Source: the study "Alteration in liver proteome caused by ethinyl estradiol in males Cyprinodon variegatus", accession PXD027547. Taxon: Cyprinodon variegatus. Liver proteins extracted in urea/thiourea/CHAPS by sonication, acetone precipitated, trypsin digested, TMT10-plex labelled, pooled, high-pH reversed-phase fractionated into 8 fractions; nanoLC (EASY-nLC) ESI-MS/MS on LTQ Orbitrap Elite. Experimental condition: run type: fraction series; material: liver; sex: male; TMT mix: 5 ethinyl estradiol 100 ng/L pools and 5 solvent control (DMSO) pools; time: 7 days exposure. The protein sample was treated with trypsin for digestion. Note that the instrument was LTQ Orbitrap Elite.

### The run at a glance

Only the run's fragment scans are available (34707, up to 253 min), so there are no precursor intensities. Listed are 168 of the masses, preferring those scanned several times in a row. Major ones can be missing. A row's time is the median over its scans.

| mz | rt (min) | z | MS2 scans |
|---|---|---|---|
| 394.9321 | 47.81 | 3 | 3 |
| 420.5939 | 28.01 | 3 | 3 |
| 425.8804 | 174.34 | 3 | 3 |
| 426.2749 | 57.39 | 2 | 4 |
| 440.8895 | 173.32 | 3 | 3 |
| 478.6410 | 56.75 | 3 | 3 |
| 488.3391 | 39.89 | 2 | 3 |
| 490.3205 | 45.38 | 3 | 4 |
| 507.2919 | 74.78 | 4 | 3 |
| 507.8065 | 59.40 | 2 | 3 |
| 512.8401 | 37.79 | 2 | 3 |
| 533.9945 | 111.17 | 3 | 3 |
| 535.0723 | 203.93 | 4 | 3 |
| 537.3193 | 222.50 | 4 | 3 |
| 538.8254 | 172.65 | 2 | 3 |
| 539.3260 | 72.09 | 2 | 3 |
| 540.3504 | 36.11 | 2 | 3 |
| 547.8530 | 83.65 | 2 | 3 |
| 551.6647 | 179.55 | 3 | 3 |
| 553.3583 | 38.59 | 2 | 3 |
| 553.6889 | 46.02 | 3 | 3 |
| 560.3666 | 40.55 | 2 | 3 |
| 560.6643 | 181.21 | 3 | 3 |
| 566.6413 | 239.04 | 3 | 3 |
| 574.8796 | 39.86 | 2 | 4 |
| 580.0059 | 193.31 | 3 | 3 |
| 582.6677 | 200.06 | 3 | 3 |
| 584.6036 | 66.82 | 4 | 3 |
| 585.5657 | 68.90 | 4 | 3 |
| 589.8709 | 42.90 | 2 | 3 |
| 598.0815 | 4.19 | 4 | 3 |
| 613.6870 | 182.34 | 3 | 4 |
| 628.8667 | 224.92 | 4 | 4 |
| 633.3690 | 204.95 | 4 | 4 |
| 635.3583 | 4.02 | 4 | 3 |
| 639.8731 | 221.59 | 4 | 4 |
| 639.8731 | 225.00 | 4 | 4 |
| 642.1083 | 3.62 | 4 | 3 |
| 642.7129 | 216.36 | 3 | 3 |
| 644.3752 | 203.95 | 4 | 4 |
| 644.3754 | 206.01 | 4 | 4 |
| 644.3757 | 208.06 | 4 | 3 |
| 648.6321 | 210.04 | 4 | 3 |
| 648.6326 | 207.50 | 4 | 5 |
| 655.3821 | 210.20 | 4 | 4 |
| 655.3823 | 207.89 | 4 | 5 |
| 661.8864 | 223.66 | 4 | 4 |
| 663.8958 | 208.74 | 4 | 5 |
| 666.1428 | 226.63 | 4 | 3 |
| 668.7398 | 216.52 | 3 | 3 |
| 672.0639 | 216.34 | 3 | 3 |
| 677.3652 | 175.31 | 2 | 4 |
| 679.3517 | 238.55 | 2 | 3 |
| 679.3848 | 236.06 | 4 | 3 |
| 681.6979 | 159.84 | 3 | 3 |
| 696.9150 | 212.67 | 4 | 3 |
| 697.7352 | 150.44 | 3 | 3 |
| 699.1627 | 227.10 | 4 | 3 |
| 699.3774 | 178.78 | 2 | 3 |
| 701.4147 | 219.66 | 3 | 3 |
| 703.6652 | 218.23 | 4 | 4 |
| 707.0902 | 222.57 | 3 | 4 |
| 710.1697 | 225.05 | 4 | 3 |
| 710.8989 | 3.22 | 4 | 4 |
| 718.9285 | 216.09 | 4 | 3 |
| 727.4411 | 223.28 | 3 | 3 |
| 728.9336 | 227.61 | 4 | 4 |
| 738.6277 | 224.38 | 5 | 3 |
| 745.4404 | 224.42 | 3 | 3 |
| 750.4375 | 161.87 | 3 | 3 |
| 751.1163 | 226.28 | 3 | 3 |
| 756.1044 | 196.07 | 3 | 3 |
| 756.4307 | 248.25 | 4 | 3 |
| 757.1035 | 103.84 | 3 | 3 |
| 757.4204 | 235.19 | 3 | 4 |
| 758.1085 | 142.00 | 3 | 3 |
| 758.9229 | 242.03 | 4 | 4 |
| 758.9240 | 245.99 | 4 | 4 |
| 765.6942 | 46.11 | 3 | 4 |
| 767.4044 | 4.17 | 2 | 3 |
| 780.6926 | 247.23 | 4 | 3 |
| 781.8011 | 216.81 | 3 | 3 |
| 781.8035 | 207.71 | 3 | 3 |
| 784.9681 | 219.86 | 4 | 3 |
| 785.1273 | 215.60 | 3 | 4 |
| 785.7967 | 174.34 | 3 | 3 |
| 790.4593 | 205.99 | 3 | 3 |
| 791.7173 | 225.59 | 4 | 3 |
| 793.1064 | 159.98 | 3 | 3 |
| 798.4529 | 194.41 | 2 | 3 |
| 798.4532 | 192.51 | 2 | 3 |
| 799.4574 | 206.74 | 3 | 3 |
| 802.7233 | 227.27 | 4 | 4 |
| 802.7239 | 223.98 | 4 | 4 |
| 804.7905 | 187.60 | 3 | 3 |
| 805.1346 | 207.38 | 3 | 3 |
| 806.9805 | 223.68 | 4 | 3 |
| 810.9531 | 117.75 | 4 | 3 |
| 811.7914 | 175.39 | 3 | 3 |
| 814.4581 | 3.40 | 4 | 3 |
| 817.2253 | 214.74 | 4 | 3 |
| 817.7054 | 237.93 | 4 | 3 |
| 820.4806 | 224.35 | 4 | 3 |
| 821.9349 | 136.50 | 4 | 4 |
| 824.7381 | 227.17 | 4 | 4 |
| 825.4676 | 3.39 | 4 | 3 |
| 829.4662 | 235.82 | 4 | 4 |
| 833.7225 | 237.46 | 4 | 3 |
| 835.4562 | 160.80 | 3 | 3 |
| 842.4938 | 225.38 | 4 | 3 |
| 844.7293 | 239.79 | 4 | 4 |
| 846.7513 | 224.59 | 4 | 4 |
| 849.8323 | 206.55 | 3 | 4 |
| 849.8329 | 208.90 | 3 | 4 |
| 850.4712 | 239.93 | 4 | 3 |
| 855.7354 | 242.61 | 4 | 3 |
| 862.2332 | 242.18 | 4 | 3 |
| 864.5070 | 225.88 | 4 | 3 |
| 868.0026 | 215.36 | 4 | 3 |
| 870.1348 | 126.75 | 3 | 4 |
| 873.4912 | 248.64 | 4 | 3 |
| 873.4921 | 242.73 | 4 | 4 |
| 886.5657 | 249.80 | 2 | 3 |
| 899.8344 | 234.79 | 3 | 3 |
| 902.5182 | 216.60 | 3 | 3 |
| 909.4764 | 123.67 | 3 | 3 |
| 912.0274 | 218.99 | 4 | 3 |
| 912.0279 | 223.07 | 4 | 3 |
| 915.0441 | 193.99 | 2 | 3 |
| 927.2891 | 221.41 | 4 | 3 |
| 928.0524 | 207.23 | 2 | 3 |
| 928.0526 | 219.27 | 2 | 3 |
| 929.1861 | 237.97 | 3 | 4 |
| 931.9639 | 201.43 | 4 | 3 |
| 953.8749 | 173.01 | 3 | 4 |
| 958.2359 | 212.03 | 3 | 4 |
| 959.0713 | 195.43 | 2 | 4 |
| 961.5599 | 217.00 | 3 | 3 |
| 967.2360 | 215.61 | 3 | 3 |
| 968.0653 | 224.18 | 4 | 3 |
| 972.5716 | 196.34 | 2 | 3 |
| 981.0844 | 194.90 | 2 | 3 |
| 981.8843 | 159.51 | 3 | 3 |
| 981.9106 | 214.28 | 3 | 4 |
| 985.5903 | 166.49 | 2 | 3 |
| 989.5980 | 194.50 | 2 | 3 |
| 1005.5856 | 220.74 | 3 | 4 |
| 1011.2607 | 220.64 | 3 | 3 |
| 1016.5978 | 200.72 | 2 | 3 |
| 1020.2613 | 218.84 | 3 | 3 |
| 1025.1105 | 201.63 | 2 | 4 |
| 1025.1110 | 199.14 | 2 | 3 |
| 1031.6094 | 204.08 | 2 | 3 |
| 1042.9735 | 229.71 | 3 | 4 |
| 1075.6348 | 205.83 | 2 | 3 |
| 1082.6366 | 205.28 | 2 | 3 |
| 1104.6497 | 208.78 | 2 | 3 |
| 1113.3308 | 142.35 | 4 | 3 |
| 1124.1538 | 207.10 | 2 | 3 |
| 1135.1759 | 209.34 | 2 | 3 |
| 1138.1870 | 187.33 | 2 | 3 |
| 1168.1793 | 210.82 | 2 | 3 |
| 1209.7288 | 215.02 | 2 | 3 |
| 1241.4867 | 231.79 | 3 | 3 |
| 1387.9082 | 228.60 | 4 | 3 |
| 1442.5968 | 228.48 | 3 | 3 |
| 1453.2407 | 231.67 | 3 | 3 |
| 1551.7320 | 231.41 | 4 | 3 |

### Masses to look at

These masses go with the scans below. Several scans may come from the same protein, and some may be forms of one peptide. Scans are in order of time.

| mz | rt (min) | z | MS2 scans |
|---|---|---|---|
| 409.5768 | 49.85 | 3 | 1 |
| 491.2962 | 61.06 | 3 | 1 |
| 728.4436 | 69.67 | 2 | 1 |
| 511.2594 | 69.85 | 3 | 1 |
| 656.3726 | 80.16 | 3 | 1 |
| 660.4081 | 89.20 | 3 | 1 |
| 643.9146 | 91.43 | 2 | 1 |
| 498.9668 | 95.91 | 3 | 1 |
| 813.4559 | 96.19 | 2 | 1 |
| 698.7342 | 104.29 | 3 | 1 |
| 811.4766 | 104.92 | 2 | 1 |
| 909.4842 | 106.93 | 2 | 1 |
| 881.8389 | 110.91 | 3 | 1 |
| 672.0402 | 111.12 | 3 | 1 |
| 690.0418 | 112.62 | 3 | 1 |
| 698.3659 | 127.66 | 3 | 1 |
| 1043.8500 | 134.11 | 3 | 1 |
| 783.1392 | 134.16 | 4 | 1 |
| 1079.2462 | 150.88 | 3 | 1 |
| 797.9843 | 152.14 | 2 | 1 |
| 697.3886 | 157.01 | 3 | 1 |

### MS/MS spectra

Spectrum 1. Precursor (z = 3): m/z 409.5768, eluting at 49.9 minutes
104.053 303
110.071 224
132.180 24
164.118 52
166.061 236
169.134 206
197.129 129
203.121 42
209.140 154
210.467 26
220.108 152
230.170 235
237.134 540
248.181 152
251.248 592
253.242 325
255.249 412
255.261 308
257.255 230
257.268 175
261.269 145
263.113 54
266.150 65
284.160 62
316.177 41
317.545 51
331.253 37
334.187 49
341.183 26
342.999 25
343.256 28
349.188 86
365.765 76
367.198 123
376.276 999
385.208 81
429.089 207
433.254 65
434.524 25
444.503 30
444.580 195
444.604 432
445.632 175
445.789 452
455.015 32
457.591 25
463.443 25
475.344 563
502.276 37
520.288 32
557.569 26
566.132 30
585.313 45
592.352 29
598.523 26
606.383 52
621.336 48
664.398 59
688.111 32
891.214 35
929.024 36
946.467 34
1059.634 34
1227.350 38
Explained peaks: 104.053 is Imm-M; 110.071 is Imm-H; 209.140 is a2; 230.170 is whole tag; 237.134 is b2; 266.150 is int. PVS-H2O; 284.160 is int. PVS; 316.177 is b3-H2O; 334.187 is b3; 376.276 is y1; 385.208 is int. PVST; 433.254 is b4; 475.344 is y2; 502.276 is b5-H2O; 520.288 is b5; 606.383 is y3; 621.336 is b6
Rank 1: VHPVSTMVK[+229.1629]
Match confidence: 99%
Could also be: none found
From: L-lactate dehydrogenase (A0A3Q2GQM8)

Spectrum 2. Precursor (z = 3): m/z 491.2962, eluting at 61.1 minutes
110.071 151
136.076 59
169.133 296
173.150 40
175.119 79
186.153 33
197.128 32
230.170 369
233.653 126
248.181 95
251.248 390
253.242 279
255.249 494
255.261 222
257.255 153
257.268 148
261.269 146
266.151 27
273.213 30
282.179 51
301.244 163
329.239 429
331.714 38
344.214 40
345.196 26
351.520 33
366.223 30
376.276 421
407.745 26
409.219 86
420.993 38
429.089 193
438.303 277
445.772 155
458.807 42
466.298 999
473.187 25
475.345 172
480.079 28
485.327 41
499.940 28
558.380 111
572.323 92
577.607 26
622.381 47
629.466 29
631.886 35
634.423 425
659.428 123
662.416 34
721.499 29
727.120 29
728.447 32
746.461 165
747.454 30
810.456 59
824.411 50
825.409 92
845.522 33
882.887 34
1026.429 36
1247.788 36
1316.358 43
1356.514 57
Explained peaks: 110.071 is Imm-H; 230.170 is whole tag; 233.653 is b2 2+; 282.179 is b3 2+; 301.244 is a1; 329.239 is b1; 331.714 is b4 2+; 366.223 is b5-H2O 2+; 376.276 is y1; 438.303 is a2; 466.298 is b2; 475.345 is y2; 558.380 is y3-CH4SO; 572.323 is y8 2+; 622.381 is y3; 634.423 is a4; 659.428 is y4-CH4SO; 662.416 is b4; 746.461 is y5-CH4SO; 810.456 is y5
Rank 1: [+229.1629]-VHPVSTM[+15.9949]VK[+229.1629]
Match confidence: 99%
Could also be: none found
From: L-lactate dehydrogenase (A0A3Q2GQM8)

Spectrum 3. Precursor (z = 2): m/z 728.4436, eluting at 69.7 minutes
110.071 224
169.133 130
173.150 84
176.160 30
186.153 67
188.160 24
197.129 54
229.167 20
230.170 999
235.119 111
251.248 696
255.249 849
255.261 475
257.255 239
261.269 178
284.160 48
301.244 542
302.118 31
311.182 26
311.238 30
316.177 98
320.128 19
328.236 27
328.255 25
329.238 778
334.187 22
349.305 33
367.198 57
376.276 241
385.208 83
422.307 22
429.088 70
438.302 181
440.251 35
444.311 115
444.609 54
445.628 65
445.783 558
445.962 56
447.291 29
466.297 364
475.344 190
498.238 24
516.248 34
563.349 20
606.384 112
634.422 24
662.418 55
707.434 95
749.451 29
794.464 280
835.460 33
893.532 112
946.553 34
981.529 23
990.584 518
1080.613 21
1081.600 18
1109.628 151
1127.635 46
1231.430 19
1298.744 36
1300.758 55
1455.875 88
Relative to scan 1, this peptide measures about 229.16 Da heavier. Shared peaks include scan 1's y1, y2 and y3. Shifted by that mass: that scan's b2 to 466.297, b3 to 563.349, b4 to 662.418, b5 to 749.451.
Explained peaks: 110.071 is Imm-H; 169.133 is int. PV-CO; 197.129 is int. PV; 230.170 is whole tag; 235.119 is int. HP; 284.160 is int. PVS; 301.244 is a1; 302.118 is int. STM-H2O; 320.128 is int. STM; 329.238 is b1; 334.187 is int. HPV; 376.276 is y1; 385.208 is int. PVST; 438.302 is a2; 466.297 is b2; 475.344 is y2; 516.248 is int. PVSTM; 563.349 is b3; 606.384 is y3; 634.422 is a4; 662.418 is b4; 707.434 is y4; 749.451 is b5; 794.464 is y5; 893.532 is y6; 990.584 is y7; 1080.613 is b8; 1109.628 is y8-H2O; 1127.635 is y8; 1455.875 is p
Rank 1: [+229.1629]-VHPVSTMVK[+229.1629]
Match confidence: 99%
Could also be: none found
From: L-lactate dehydrogenase (A0A3Q2GQM8)

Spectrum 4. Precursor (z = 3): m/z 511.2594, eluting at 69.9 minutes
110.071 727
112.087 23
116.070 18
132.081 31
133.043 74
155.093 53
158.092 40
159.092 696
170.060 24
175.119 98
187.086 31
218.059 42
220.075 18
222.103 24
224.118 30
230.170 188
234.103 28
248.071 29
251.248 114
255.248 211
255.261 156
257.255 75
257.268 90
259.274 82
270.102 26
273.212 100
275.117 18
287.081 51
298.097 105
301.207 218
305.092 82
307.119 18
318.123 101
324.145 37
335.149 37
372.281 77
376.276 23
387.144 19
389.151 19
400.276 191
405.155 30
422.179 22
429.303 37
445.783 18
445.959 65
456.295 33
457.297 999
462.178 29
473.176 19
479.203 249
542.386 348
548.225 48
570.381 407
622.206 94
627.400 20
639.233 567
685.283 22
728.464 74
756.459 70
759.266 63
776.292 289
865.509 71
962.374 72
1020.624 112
Explained peaks: 110.071 is Imm-H; 112.087 is Imm-R-NH3; 133.043 is Imm-C(cam); 158.092 is y1-NH3; 159.092 is Imm-W; 175.119 is y1; 218.059 is int. C[+57.0215]G; 220.075 is int. SC[+57.0215]-CO; 230.170 is whole tag; 248.071 is int. SC[+57.0215]; 270.102 is int. HC[+57.0215]-CO; 273.212 is a1; 287.081 is int. C[+57.0215]GS-H2O; 298.097 is int. HC[+57.0215]; 301.207 is b1; 305.092 is int. C[+57.0215]GS; 318.123 is y2-NH3; 324.145 is int. WH; 335.149 is y2; 372.281 is a2; 400.276 is b2; 405.155 is y3-NH3; 422.179 is y3; 429.303 is a3; 457.297 is b3; 462.178 is y4-NH3; 473.176 is y7-NH3 2+; 479.203 is y4; 542.386 is a4; 570.381 is b4; 622.206 is y5-NH3; 639.233 is y5; 728.464 is a5; 756.459 is b5; 759.266 is y6-NH3; 776.292 is y6; 962.374 is y7
Rank 1: [+229.1629]-AVGIWHC[+57.0215]GSC[+57.0215]R
Match confidence: 90%
Could also be: none found
From: Large ribosomal subunit protein eL43 (A0A3Q2FY37)

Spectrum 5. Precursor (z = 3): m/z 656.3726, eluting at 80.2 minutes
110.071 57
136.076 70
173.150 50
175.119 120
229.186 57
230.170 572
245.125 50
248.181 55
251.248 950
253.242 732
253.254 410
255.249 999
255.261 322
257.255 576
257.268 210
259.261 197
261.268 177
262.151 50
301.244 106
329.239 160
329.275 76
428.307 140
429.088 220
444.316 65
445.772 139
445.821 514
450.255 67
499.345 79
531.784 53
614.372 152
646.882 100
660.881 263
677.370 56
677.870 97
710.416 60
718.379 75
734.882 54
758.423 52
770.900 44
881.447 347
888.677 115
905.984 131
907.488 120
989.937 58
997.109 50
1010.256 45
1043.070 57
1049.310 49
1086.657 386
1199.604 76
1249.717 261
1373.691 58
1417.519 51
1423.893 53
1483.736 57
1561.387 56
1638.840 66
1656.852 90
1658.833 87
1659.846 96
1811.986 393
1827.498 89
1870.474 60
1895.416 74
Explained peaks: 136.076 is Imm-Y; 175.119 is y1; 230.170 is whole tag; 245.125 is y2-NH3; 262.151 is y2; 301.244 is a1; 329.239 is b1; 428.307 is b2; 499.345 is b3; 614.372 is b4; 660.881 is b8 2+; 677.370 is y10 2+; 710.416 is b9 2+; 718.379 is y7; 734.882 is y11 2+; 881.447 is y8; 1086.657 is b6; 1249.717 is b7
Rank 1: [+229.1629]-VVADK[+229.1629]DYAVTANSR
Match confidence: 99%
Could also be: none found
From: L-lactate dehydrogenase (A0A3Q2GQM8)

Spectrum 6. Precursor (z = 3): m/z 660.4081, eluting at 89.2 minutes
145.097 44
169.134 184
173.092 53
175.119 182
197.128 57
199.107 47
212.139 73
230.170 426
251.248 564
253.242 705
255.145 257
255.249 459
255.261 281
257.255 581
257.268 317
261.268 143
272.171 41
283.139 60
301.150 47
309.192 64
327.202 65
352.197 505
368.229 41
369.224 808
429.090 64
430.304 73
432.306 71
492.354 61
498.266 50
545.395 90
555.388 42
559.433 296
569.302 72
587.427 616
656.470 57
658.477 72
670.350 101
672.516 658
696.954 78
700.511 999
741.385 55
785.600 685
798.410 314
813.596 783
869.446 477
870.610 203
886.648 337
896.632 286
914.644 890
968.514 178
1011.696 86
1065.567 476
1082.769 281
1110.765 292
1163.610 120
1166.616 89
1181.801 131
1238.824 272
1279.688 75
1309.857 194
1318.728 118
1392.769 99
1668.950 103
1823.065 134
Explained peaks: 145.097 is int. AT-CO; 169.134 is int. PV-CO; 173.092 is int. AT; 175.119 is y1; 197.128 is int. PV; 199.107 is int. TP; 230.170 is whole tag; 255.145 is y2-NH3; 272.171 is y2; 301.150 is int. AGAT; 352.197 is y3-NH3; 369.224 is y3; 498.266 is y4; 559.433 is a1; 569.302 is y5; 587.427 is b1; 670.350 is y6; 672.516 is a2; 696.954 is b10-H2O 2+; 700.511 is b2; 741.385 is y7; 785.600 is a3; 798.410 is y8; 813.596 is b3; 869.446 is y9; 886.648 is a4; 896.632 is b4-H2O; 914.644 is b4; 968.514 is y10; 1011.696 is b5; 1065.567 is y11; 1082.769 is a6; 1110.765 is b6; 1166.616 is y12; 1181.801 is b7; 1238.824 is b8; 1279.688 is y13; 1309.857 is b9
Rank 1: [+229.1629]-K[+229.1629]LITPVAGATAEPPR
Match confidence: 99%
Could also be: none found
From: L-lactate dehydrogenase (A0A3Q2GQM8)

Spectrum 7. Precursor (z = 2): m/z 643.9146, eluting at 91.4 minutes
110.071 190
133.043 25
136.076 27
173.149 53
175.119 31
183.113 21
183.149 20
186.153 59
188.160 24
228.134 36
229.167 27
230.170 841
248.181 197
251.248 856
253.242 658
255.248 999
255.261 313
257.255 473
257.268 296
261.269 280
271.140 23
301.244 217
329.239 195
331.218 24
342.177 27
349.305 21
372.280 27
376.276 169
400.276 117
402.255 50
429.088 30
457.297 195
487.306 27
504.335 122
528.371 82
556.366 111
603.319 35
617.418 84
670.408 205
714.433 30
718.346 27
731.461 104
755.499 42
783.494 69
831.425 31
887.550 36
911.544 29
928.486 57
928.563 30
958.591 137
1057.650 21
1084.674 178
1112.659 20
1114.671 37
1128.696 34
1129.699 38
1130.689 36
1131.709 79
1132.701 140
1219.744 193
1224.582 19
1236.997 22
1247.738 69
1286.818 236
Explained peaks: 228.134 is int. AGV; 230.170 is whole tag; 271.140 is int. GVN; 301.244 is a1; 329.239 is b1; 342.177 is int. AGVN; 372.280 is a2; 376.276 is y1; 400.276 is b2; 457.297 is b3; 487.306 is y2-NH3; 504.335 is y2; 528.371 is a4; 556.366 is b4; 617.418 is y3; 670.408 is b5; 714.433 is y4-NH3; 731.461 is y4; 755.499 is a6; 783.494 is b6; 887.550 is y6; 911.544 is b7; 958.591 is y7; 1286.818 is p
Rank 1: [+229.1629]-VAGVNLQK[+229.1629]
Match confidence: 99%
Could also be: none found
From: L-lactate dehydrogenase (A0A3Q2GQM8)

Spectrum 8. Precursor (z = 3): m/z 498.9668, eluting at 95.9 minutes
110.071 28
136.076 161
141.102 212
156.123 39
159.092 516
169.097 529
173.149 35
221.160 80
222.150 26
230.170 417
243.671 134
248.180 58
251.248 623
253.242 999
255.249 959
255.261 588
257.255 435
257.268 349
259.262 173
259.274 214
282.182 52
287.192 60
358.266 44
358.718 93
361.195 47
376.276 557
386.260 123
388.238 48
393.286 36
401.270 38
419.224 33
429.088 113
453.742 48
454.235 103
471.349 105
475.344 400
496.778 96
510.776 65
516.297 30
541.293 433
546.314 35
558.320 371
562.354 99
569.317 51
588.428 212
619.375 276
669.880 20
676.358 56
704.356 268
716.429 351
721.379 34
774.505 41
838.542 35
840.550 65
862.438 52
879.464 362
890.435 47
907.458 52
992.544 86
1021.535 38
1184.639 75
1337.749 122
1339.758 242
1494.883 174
Explained peaks: none made
Rank 1: no confident match

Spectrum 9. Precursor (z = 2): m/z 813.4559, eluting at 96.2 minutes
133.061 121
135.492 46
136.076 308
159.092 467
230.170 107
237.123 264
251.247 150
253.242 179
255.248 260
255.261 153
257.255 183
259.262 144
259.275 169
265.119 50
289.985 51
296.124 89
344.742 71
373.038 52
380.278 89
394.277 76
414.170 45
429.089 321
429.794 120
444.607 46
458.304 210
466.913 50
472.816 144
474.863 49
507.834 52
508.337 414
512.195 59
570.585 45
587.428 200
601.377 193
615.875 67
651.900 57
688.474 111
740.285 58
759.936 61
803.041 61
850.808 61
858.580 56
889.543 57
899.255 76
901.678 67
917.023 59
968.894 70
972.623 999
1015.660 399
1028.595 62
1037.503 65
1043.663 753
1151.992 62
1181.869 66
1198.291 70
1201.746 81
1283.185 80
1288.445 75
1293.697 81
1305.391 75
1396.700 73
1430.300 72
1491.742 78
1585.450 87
Explained peaks: 133.061 is y1; 136.076 is Imm-Y; 159.092 is Imm-W; 230.170 is whole tag; 296.124 is y2; 458.304 is b5 2+; 587.428 is b1; 688.474 is b2; 858.580 is b4; 972.623 is b6; 1015.660 is a7; 1043.663 is b7
Rank 1: [+229.1629]-K[+229.1629]TVAGGAWTYN
Match confidence: 99%
Could also be: none found
From: Large ribosomal subunit protein eL43 (A0A3Q2FY37)

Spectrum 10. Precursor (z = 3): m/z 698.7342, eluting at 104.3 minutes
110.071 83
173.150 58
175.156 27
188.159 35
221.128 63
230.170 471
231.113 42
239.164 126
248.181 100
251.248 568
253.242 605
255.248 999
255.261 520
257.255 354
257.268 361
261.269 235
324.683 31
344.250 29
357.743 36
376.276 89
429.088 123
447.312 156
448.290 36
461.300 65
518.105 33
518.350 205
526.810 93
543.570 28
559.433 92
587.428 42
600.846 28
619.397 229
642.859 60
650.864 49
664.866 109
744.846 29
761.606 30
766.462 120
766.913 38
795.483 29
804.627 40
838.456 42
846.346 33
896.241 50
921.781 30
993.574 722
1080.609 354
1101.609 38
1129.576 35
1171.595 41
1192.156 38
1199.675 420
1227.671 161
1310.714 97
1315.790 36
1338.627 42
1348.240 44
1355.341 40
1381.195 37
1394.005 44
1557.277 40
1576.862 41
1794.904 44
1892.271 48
Explained peaks: 230.170 is whole tag; 376.276 is y1; 447.312 is y2; 518.350 is y3; 559.433 is a1; 587.428 is b1; 619.397 is y4; 664.866 is b7 2+; 766.462 is y5; 993.574 is b4; 1080.609 is b5; 1101.609 is y8; 1199.675 is a6; 1227.671 is b6; 1310.714 is b7-H2O
Rank 1: [+229.1629]-K[+229.1629]QYDSFTFTAAK[+229.1629]
Match confidence: 99%
Could also be: none found
From: Transmembrane emp24 domain-containing protein 7 (A0A3Q2GCU6)

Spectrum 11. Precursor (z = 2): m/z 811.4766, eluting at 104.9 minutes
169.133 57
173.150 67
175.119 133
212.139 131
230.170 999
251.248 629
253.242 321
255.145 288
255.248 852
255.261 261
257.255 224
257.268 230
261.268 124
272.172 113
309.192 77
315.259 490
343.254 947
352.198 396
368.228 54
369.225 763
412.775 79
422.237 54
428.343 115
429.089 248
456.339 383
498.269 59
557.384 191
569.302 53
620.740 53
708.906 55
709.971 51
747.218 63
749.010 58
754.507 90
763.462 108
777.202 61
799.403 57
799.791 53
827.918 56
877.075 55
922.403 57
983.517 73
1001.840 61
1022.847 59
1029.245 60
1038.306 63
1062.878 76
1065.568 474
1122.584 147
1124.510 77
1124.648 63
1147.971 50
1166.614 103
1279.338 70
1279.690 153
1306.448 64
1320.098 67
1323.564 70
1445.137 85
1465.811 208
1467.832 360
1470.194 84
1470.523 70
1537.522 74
Compared with scan 6, this peptide measures about 357.26 Da lighter. The peaks in common include that scan's y1, y2, y3, y4, y5, y11, y12 and y13. Moved by the same mass: scan 6's b2 to 343.254 (b1 here), b3 to 456.339 (b2 here), b4 to 557.384 (b3 here).
Explained peaks: 175.119 is y1; 230.170 is whole tag; 255.145 is y2-NH3; 272.172 is y2; 315.259 is a1; 343.254 is b1; 352.198 is y3-NH3; 369.225 is y3; 428.343 is a2; 456.339 is b2; 498.269 is y4; 557.384 is b3; 569.302 is y5; 1065.568 is y11; 1166.614 is y12; 1279.690 is y13
Rank 1: [+229.1629]-LITPVAGATAEPPR
Match confidence: 99%
Could also be: none found
From: L-lactate dehydrogenase (A0A3Q2GQM8)

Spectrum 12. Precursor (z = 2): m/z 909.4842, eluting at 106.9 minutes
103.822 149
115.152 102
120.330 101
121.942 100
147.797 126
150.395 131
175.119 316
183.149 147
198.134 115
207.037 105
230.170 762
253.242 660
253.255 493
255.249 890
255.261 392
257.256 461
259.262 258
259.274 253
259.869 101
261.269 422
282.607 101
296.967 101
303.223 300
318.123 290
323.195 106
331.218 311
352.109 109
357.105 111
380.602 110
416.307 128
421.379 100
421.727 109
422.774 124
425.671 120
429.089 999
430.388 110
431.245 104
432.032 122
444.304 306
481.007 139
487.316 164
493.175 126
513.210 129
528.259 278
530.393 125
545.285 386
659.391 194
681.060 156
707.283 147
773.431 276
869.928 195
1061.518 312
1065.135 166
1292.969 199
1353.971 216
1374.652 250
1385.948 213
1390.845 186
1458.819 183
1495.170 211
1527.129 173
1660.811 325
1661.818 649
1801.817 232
Explained peaks: 175.119 is y1; 230.170 is whole tag; 303.223 is a1; 318.123 is y2-NH3; 331.218 is b1; 416.307 is a2; 444.304 is b2; 528.259 is y4-NH3; 545.285 is y4; 659.391 is b5; 773.431 is b6; 1061.518 is b8; 1374.652 is y12
Rank 1: [+229.1629]-TLTGGNQC[+57.0215]IVPIC[+57.0215]R
Match confidence: 99%
Could also be: none found
From: Fibrillin-1 (A0A3Q2E0A0)

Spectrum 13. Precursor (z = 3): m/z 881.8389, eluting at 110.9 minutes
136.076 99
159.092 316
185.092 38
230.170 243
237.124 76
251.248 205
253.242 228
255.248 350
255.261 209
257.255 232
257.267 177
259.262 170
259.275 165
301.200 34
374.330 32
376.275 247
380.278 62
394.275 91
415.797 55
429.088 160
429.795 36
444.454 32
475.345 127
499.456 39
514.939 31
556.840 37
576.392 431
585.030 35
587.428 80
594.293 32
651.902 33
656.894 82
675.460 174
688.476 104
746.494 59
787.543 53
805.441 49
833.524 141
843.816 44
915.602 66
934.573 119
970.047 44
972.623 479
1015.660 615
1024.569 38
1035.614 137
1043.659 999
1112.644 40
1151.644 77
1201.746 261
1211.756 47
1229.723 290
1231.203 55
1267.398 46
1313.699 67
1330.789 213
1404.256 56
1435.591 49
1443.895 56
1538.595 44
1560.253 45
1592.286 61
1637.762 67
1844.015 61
Compared with scan 9, this peptide measures about 1017.60 Da heavier. The peaks in common include that scan's b1, b2, b6 and b7.
Explained peaks: 136.076 is Imm-Y; 159.092 is Imm-W; 230.170 is whole tag; 376.275 is y1; 394.275 is b3 2+; 429.795 is b4 2+; 475.345 is y2; 576.392 is y3; 587.428 is b1; 656.894 is b9-H2O 2+; 675.460 is y4; 688.476 is b2; 746.494 is y5; 787.543 is b3; 833.524 is y6; 915.602 is b5; 934.573 is y7; 972.623 is b6; 1015.660 is a7; 1035.614 is y8; 1043.659 is b7; 1330.789 is b9
Rank 1: [+229.1629]-K[+229.1629]TVAGGAWTYN[+0.9840]TTSAVTVK[+229.1629]
Match confidence: 90%
Could also be: none found
From: Large ribosomal subunit protein eL43 (A0A3Q2FY37)

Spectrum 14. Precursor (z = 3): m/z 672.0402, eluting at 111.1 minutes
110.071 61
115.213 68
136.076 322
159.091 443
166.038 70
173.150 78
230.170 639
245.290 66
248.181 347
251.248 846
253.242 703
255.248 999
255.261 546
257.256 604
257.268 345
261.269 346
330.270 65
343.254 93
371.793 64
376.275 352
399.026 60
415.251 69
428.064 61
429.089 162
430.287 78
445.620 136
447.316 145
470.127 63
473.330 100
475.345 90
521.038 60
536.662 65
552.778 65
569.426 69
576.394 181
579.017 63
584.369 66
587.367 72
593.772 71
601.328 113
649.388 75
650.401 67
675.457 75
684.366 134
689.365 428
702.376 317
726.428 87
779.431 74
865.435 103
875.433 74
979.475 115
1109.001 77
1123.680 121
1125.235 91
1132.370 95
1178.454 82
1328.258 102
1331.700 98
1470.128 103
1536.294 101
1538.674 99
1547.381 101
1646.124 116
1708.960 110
Against scan 13, this peptide measures about 629.40 Da lighter. Recurring here: scan 13's y1, y2, y3 and y4.
Explained peaks: 136.076 is Imm-Y; 159.091 is Imm-W; 230.170 is whole tag; 376.275 is y1; 415.251 is b3; 475.345 is y2; 576.394 is y3; 601.328 is b4; 675.457 is y4; 684.366 is b5-H2O; 702.376 is b5; 865.435 is b6; 979.475 is b7
Rank 1: [+229.1629]-GGAWTYNTTSAVTVK[+229.1629]
Match confidence: 99%
Could also be: none found
From: Large ribosomal subunit protein eL43 (A0A3Q2FY37)

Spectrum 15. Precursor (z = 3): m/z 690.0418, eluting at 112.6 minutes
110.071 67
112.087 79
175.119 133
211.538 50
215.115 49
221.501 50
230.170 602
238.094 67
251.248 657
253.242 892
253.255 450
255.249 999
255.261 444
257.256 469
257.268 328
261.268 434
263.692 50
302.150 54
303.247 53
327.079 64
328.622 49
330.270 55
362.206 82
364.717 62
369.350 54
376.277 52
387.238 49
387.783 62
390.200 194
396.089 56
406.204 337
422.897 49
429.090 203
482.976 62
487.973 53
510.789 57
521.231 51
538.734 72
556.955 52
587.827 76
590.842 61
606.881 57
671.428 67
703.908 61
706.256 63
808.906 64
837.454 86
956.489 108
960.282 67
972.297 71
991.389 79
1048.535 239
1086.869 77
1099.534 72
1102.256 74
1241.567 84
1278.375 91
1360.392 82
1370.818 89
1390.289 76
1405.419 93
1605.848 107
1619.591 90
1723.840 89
Explained peaks: 112.087 is Imm-R-NH3; 175.119 is y1; 215.115 is y2-NH3; 230.170 is whole tag; 362.206 is a1; 390.200 is b1; 406.204 is y4; 510.789 is b4 2+; 521.231 is y5; 587.827 is b6 2+; 1048.535 is y10
Rank 1: [+229.1629]-C[+57.0215]IC[+57.0215]K[+229.1629]PGFLLDSSGR
Match confidence: 90%
Could also be: none found
From: Fibrillin-1 (A0A3Q2E0A0)

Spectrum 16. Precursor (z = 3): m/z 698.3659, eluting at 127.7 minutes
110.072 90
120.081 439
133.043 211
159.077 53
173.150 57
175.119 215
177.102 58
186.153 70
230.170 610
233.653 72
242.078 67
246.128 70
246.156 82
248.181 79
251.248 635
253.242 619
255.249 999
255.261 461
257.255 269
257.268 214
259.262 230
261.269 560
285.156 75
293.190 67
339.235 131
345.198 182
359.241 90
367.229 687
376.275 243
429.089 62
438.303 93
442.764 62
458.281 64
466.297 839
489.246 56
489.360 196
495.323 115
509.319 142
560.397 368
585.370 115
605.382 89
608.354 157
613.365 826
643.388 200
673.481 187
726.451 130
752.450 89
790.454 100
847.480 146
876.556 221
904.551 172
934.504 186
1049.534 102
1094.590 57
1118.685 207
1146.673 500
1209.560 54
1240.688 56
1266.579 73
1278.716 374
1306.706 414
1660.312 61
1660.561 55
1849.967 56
Explained peaks: 110.072 is Imm-H; 120.081 is Imm-F; 133.043 is Imm-C(cam); 175.119 is y1; 230.170 is whole tag; 233.653 is b2 2+; 246.156 is y2; 285.156 is int. GNL; 339.235 is a1; 359.241 is y3; 367.229 is b1; 438.303 is a2; 442.764 is b6 2+; 466.297 is b2; 585.370 is a3; 613.365 is b3; 643.388 is y6; 726.451 is b4; 790.454 is y7; 847.480 is y8; 934.504 is y9; 1049.534 is y10; 1209.560 is y11; 1266.579 is y12
Rank 1: [+229.1629]-HVFITGC[+57.0215]DSGFGNLLAR
Match confidence: 99%
Could also be: none found
From: Retinol dehydrogenase 1 (A0A3Q2G9C4)

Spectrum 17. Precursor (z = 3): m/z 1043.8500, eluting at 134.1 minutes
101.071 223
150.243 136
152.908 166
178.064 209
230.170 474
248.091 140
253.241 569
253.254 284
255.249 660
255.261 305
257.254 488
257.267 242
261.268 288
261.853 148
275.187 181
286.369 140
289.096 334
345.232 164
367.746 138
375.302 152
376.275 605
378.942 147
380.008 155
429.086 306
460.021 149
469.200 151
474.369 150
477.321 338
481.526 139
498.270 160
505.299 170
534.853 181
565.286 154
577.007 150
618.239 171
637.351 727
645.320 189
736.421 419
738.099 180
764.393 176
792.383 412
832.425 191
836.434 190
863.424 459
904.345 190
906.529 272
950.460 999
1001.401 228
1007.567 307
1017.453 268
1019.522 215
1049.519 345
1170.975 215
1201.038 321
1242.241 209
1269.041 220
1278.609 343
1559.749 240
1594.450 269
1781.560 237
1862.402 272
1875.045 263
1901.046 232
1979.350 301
Explained peaks: 101.071 is Imm-Q; 230.170 is whole tag; 376.275 is y1; 477.321 is y2; 637.351 is y3; 645.320 is b4; 736.421 is y4; 764.393 is a5; 792.383 is b5; 863.424 is b6; 906.529 is y6; 950.460 is b7; 1007.567 is y7; 1049.519 is b8
Rank 1: [+229.1629]-TGPC[+57.0215]FASVNNQMC[+57.0215]QGQLTGIVC[+57.0215]TK[+229.1629]
Match confidence: 90%
Could also be: none found
From: Fibrillin-1 (A0A3Q2E0A0)

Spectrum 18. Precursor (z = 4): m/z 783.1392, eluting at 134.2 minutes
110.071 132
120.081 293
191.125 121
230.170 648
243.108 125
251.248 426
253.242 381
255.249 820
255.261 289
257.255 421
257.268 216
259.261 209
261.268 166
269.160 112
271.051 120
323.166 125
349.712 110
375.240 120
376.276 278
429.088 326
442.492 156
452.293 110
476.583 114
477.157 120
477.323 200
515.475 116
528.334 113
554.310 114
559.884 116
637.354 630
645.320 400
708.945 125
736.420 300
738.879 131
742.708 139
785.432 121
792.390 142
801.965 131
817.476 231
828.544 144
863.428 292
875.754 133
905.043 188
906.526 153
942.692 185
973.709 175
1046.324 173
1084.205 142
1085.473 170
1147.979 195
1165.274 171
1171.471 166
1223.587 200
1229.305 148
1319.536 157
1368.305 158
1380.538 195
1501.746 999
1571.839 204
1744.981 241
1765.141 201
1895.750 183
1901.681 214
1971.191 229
The same neutral mass as scan 17, in a different charge state and at about the same time. Recurring here: that scan's b4, b5, b6, y1, y2, y3, y4 and y6.
Explained peaks: 120.081 is Imm-F; 230.170 is whole tag; 376.276 is y1; 477.323 is y2; 637.354 is y3; 645.320 is b4; 736.420 is y4; 792.390 is b5; 863.428 is b6; 906.526 is y6
Rank 1: [+229.1629]-TGPC[+57.0215]FASVNNQMC[+57.0215]QGQLTGIVC[+57.0215]TK[+229.1629]
Match confidence: 90%
Could also be: none found
From: Fibrillin-1 (A0A3Q2E0A0)

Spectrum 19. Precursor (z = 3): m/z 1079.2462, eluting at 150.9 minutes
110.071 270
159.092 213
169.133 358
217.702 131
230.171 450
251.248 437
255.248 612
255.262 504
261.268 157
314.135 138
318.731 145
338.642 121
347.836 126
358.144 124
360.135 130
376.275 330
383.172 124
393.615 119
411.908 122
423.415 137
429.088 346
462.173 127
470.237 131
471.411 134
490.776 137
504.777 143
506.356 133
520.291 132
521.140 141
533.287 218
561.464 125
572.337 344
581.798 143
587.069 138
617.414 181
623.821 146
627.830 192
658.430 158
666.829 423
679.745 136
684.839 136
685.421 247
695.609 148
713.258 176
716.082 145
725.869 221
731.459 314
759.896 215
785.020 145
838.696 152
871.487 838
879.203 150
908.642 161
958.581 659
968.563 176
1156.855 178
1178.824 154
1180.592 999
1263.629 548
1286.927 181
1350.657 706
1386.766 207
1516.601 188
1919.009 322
Against scan 7, the neutral mass is about 1948.90 Da heavier. Recurring here: scan 7's y1, y3, y4 and y7.
Explained peaks: 110.071 is Imm-H; 159.092 is Imm-W; 230.171 is whole tag; 376.275 is y1; 470.237 is int. PVWS; 504.777 is b7 2+; 533.287 is b8 2+; 572.337 is b3; 581.798 is b9-H2O 2+; 617.414 is y3; 684.839 is b11 2+; 685.421 is b4; 731.459 is y4; 871.487 is b6; 958.581 is y7; 1180.592 is b9; 1263.629 is b10-H2O; 1350.657 is b11-H2O
Rank 1: [+229.1629]-GWVLGEHGDTSVPVWSGANVAGVNLQK[+229.1629]
Match confidence: 90%
Could also be: none found
From: L-lactate dehydrogenase (A0A3Q2GQM8)

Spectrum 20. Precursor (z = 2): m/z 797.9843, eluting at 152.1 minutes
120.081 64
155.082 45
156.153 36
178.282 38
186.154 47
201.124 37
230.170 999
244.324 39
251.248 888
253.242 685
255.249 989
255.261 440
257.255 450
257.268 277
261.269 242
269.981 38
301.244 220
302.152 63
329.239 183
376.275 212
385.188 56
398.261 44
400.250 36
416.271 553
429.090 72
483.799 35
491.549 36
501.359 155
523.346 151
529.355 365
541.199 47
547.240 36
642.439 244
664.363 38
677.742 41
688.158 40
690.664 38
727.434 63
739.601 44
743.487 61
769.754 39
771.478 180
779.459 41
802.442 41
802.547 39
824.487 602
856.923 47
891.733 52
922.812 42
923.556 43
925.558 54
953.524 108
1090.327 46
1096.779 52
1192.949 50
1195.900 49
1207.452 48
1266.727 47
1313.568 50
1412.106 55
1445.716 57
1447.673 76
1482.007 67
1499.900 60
Explained peaks: 120.081 is Imm-F; 230.170 is whole tag; 301.244 is a1; 302.152 is int. PGF; 329.239 is b1; 376.275 is y1; 398.261 is b2-H2O; 416.271 is b2; 501.359 is a3; 523.346 is y2; 529.355 is b3; 642.439 is b4; 727.434 is y4; 743.487 is a5; 771.478 is b5; 824.487 is y5; 925.558 is b7; 953.524 is y6; 1266.727 is y9
Rank 1: [+229.1629]-VSIIEPGFFK[+229.1629]
Match confidence: 99%
Could also be: none found
From: Retinol dehydrogenase 1 (A0A3Q2G9C4)

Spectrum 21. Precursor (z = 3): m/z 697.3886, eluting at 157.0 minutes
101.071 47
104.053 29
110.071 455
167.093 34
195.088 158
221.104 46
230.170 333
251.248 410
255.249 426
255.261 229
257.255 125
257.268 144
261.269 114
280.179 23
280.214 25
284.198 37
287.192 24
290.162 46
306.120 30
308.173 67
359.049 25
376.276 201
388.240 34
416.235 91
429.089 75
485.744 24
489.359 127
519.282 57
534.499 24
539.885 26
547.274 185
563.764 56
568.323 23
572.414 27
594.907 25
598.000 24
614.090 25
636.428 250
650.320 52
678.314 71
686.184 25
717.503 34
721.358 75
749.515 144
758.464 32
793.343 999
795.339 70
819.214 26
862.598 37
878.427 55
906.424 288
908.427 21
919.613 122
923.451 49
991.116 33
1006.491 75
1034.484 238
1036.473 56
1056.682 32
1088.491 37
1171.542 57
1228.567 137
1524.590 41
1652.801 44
Explained peaks: 101.071 is Imm-Q; 104.053 is Imm-M; 110.071 is Imm-H; 167.093 is int. HG-CO; 195.088 is int. HG; 230.170 is whole tag; 284.198 is int. GLL; 287.192 is b1; 308.173 is int. HGL; 376.276 is y1; 388.240 is a2; 416.235 is b2; 489.359 is y2; 519.282 is a3; 547.274 is b3; 636.428 is y3; 650.320 is a4; 678.314 is b4; 749.515 is y4; 793.343 is b5; 862.598 is y5; 878.427 is a6; 906.424 is b6; 919.613 is y6; 1006.491 is a7; 1034.484 is b7; 1056.682 is y7; 1171.542 is b8; 1228.567 is b9
Rank 1: [+229.1629]-GEMMDLQHGLLFLK[+229.1629]
Match confidence: 99%
Could also be: none found
From: L-lactate dehydrogenase (A0A3Q2GQM8)

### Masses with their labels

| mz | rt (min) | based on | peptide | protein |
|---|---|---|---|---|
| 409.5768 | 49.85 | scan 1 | VHPVSTMVK[+229.1629] | L-lactate dehydrogenase (A0A3Q2GQM8) |
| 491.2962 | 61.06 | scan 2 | [+229.1629]-VHPVSTM[+15.9949]VK[+229.1629] | L-lactate dehydrogenase (A0A3Q2GQM8) |
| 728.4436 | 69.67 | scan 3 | [+229.1629]-VHPVSTMVK[+229.1629] | L-lactate dehydrogenase (A0A3Q2GQM8) |
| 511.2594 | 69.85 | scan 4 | [+229.1629]-AVGIWHC[+57.0215]GSC[+57.0215]R | Large ribosomal subunit protein eL43 (A0A3Q2FY37) |
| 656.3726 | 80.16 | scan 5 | [+229.1629]-VVADK[+229.1629]DYAVTANSR | L-lactate dehydrogenase (A0A3Q2GQM8) |
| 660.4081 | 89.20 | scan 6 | [+229.1629]-K[+229.1629]LITPVAGATAEPPR | L-lactate dehydrogenase (A0A3Q2GQM8) |
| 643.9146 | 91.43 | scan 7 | [+229.1629]-VAGVNLQK[+229.1629] | L-lactate dehydrogenase (A0A3Q2GQM8) |
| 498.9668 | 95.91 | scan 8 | unassigned | - |
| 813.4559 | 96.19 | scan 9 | [+229.1629]-K[+229.1629]TVAGGAWTYN | Large ribosomal subunit protein eL43 (A0A3Q2FY37) |
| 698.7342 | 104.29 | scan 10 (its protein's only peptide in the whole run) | [+229.1629]-K[+229.1629]QYDSFTFTAAK[+229.1629] | Transmembrane emp24 domain-containing protein 7 (A0A3Q2GCU6) (rests on one peptide) |
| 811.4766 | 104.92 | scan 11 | [+229.1629]-LITPVAGATAEPPR | L-lactate dehydrogenase (A0A3Q2GQM8) |
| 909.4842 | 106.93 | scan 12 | [+229.1629]-TLTGGNQC[+57.0215]IVPIC[+57.0215]R | Fibrillin-1 (A0A3Q2E0A0) |
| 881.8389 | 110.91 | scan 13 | [+229.1629]-K[+229.1629]TVAGGAWTYN[+0.9840]TTSAVTVK[+229.1629] | Large ribosomal subunit protein eL43 (A0A3Q2FY37) |
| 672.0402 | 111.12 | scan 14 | [+229.1629]-GGAWTYNTTSAVTVK[+229.1629] | Large ribosomal subunit protein eL43 (A0A3Q2FY37) |
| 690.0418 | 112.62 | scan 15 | [+229.1629]-C[+57.0215]IC[+57.0215]K[+229.1629]PGFLLDSSGR | Fibrillin-1 (A0A3Q2E0A0) |
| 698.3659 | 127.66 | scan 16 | [+229.1629]-HVFITGC[+57.0215]DSGFGNLLAR | Retinol dehydrogenase 1 (A0A3Q2G9C4) |
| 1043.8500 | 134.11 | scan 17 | [+229.1629]-TGPC[+57.0215]FASVNNQMC[+57.0215]QGQLTGIVC[+57.0215]TK[+229.1629] | Fibrillin-1 (A0A3Q2E0A0) |
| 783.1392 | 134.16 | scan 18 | [+229.1629]-TGPC[+57.0215]FASVNNQMC[+57.0215]QGQLTGIVC[+57.0215]TK[+229.1629] | Fibrillin-1 (A0A3Q2E0A0) |
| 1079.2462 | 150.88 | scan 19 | [+229.1629]-GWVLGEHGDTSVPVWSGANVAGVNLQK[+229.1629] | L-lactate dehydrogenase (A0A3Q2GQM8) |
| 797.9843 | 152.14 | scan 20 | [+229.1629]-VSIIEPGFFK[+229.1629] | Retinol dehydrogenase 1 (A0A3Q2G9C4) |
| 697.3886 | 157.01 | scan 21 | [+229.1629]-GEMMDLQHGLLFLK[+229.1629] | L-lactate dehydrogenase (A0A3Q2GQM8) |

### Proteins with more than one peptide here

- Scans 1, 2, 3, 5, 6, 7, 11, 19 and 21: 7 peptides of L-lactate dehydrogenase (A0A3Q2GQM8). These scans cover residues 7-21, 61-74, 78-91, 188-214 and 271-279 of its 334 residues.
- Scans 4, 9, 13 and 14: 4 peptides of Large ribosomal subunit protein eL43 (A0A3Q2FY37). These scans cover residues 51-80 of its 92 residues.
- Scans 12, 15, 17 and 18: 3 peptides of Fibrillin-1 (A0A3Q2E0A0). These scans cover residues 35-48, 145-168 and 580-593 of its 2829 residues.
- Scans 16 and 20: 2 peptides of Retinol dehydrogenase 1 (A0A3Q2G9C4). These scans cover residues 40-56 and 210-219 of its 329 residues.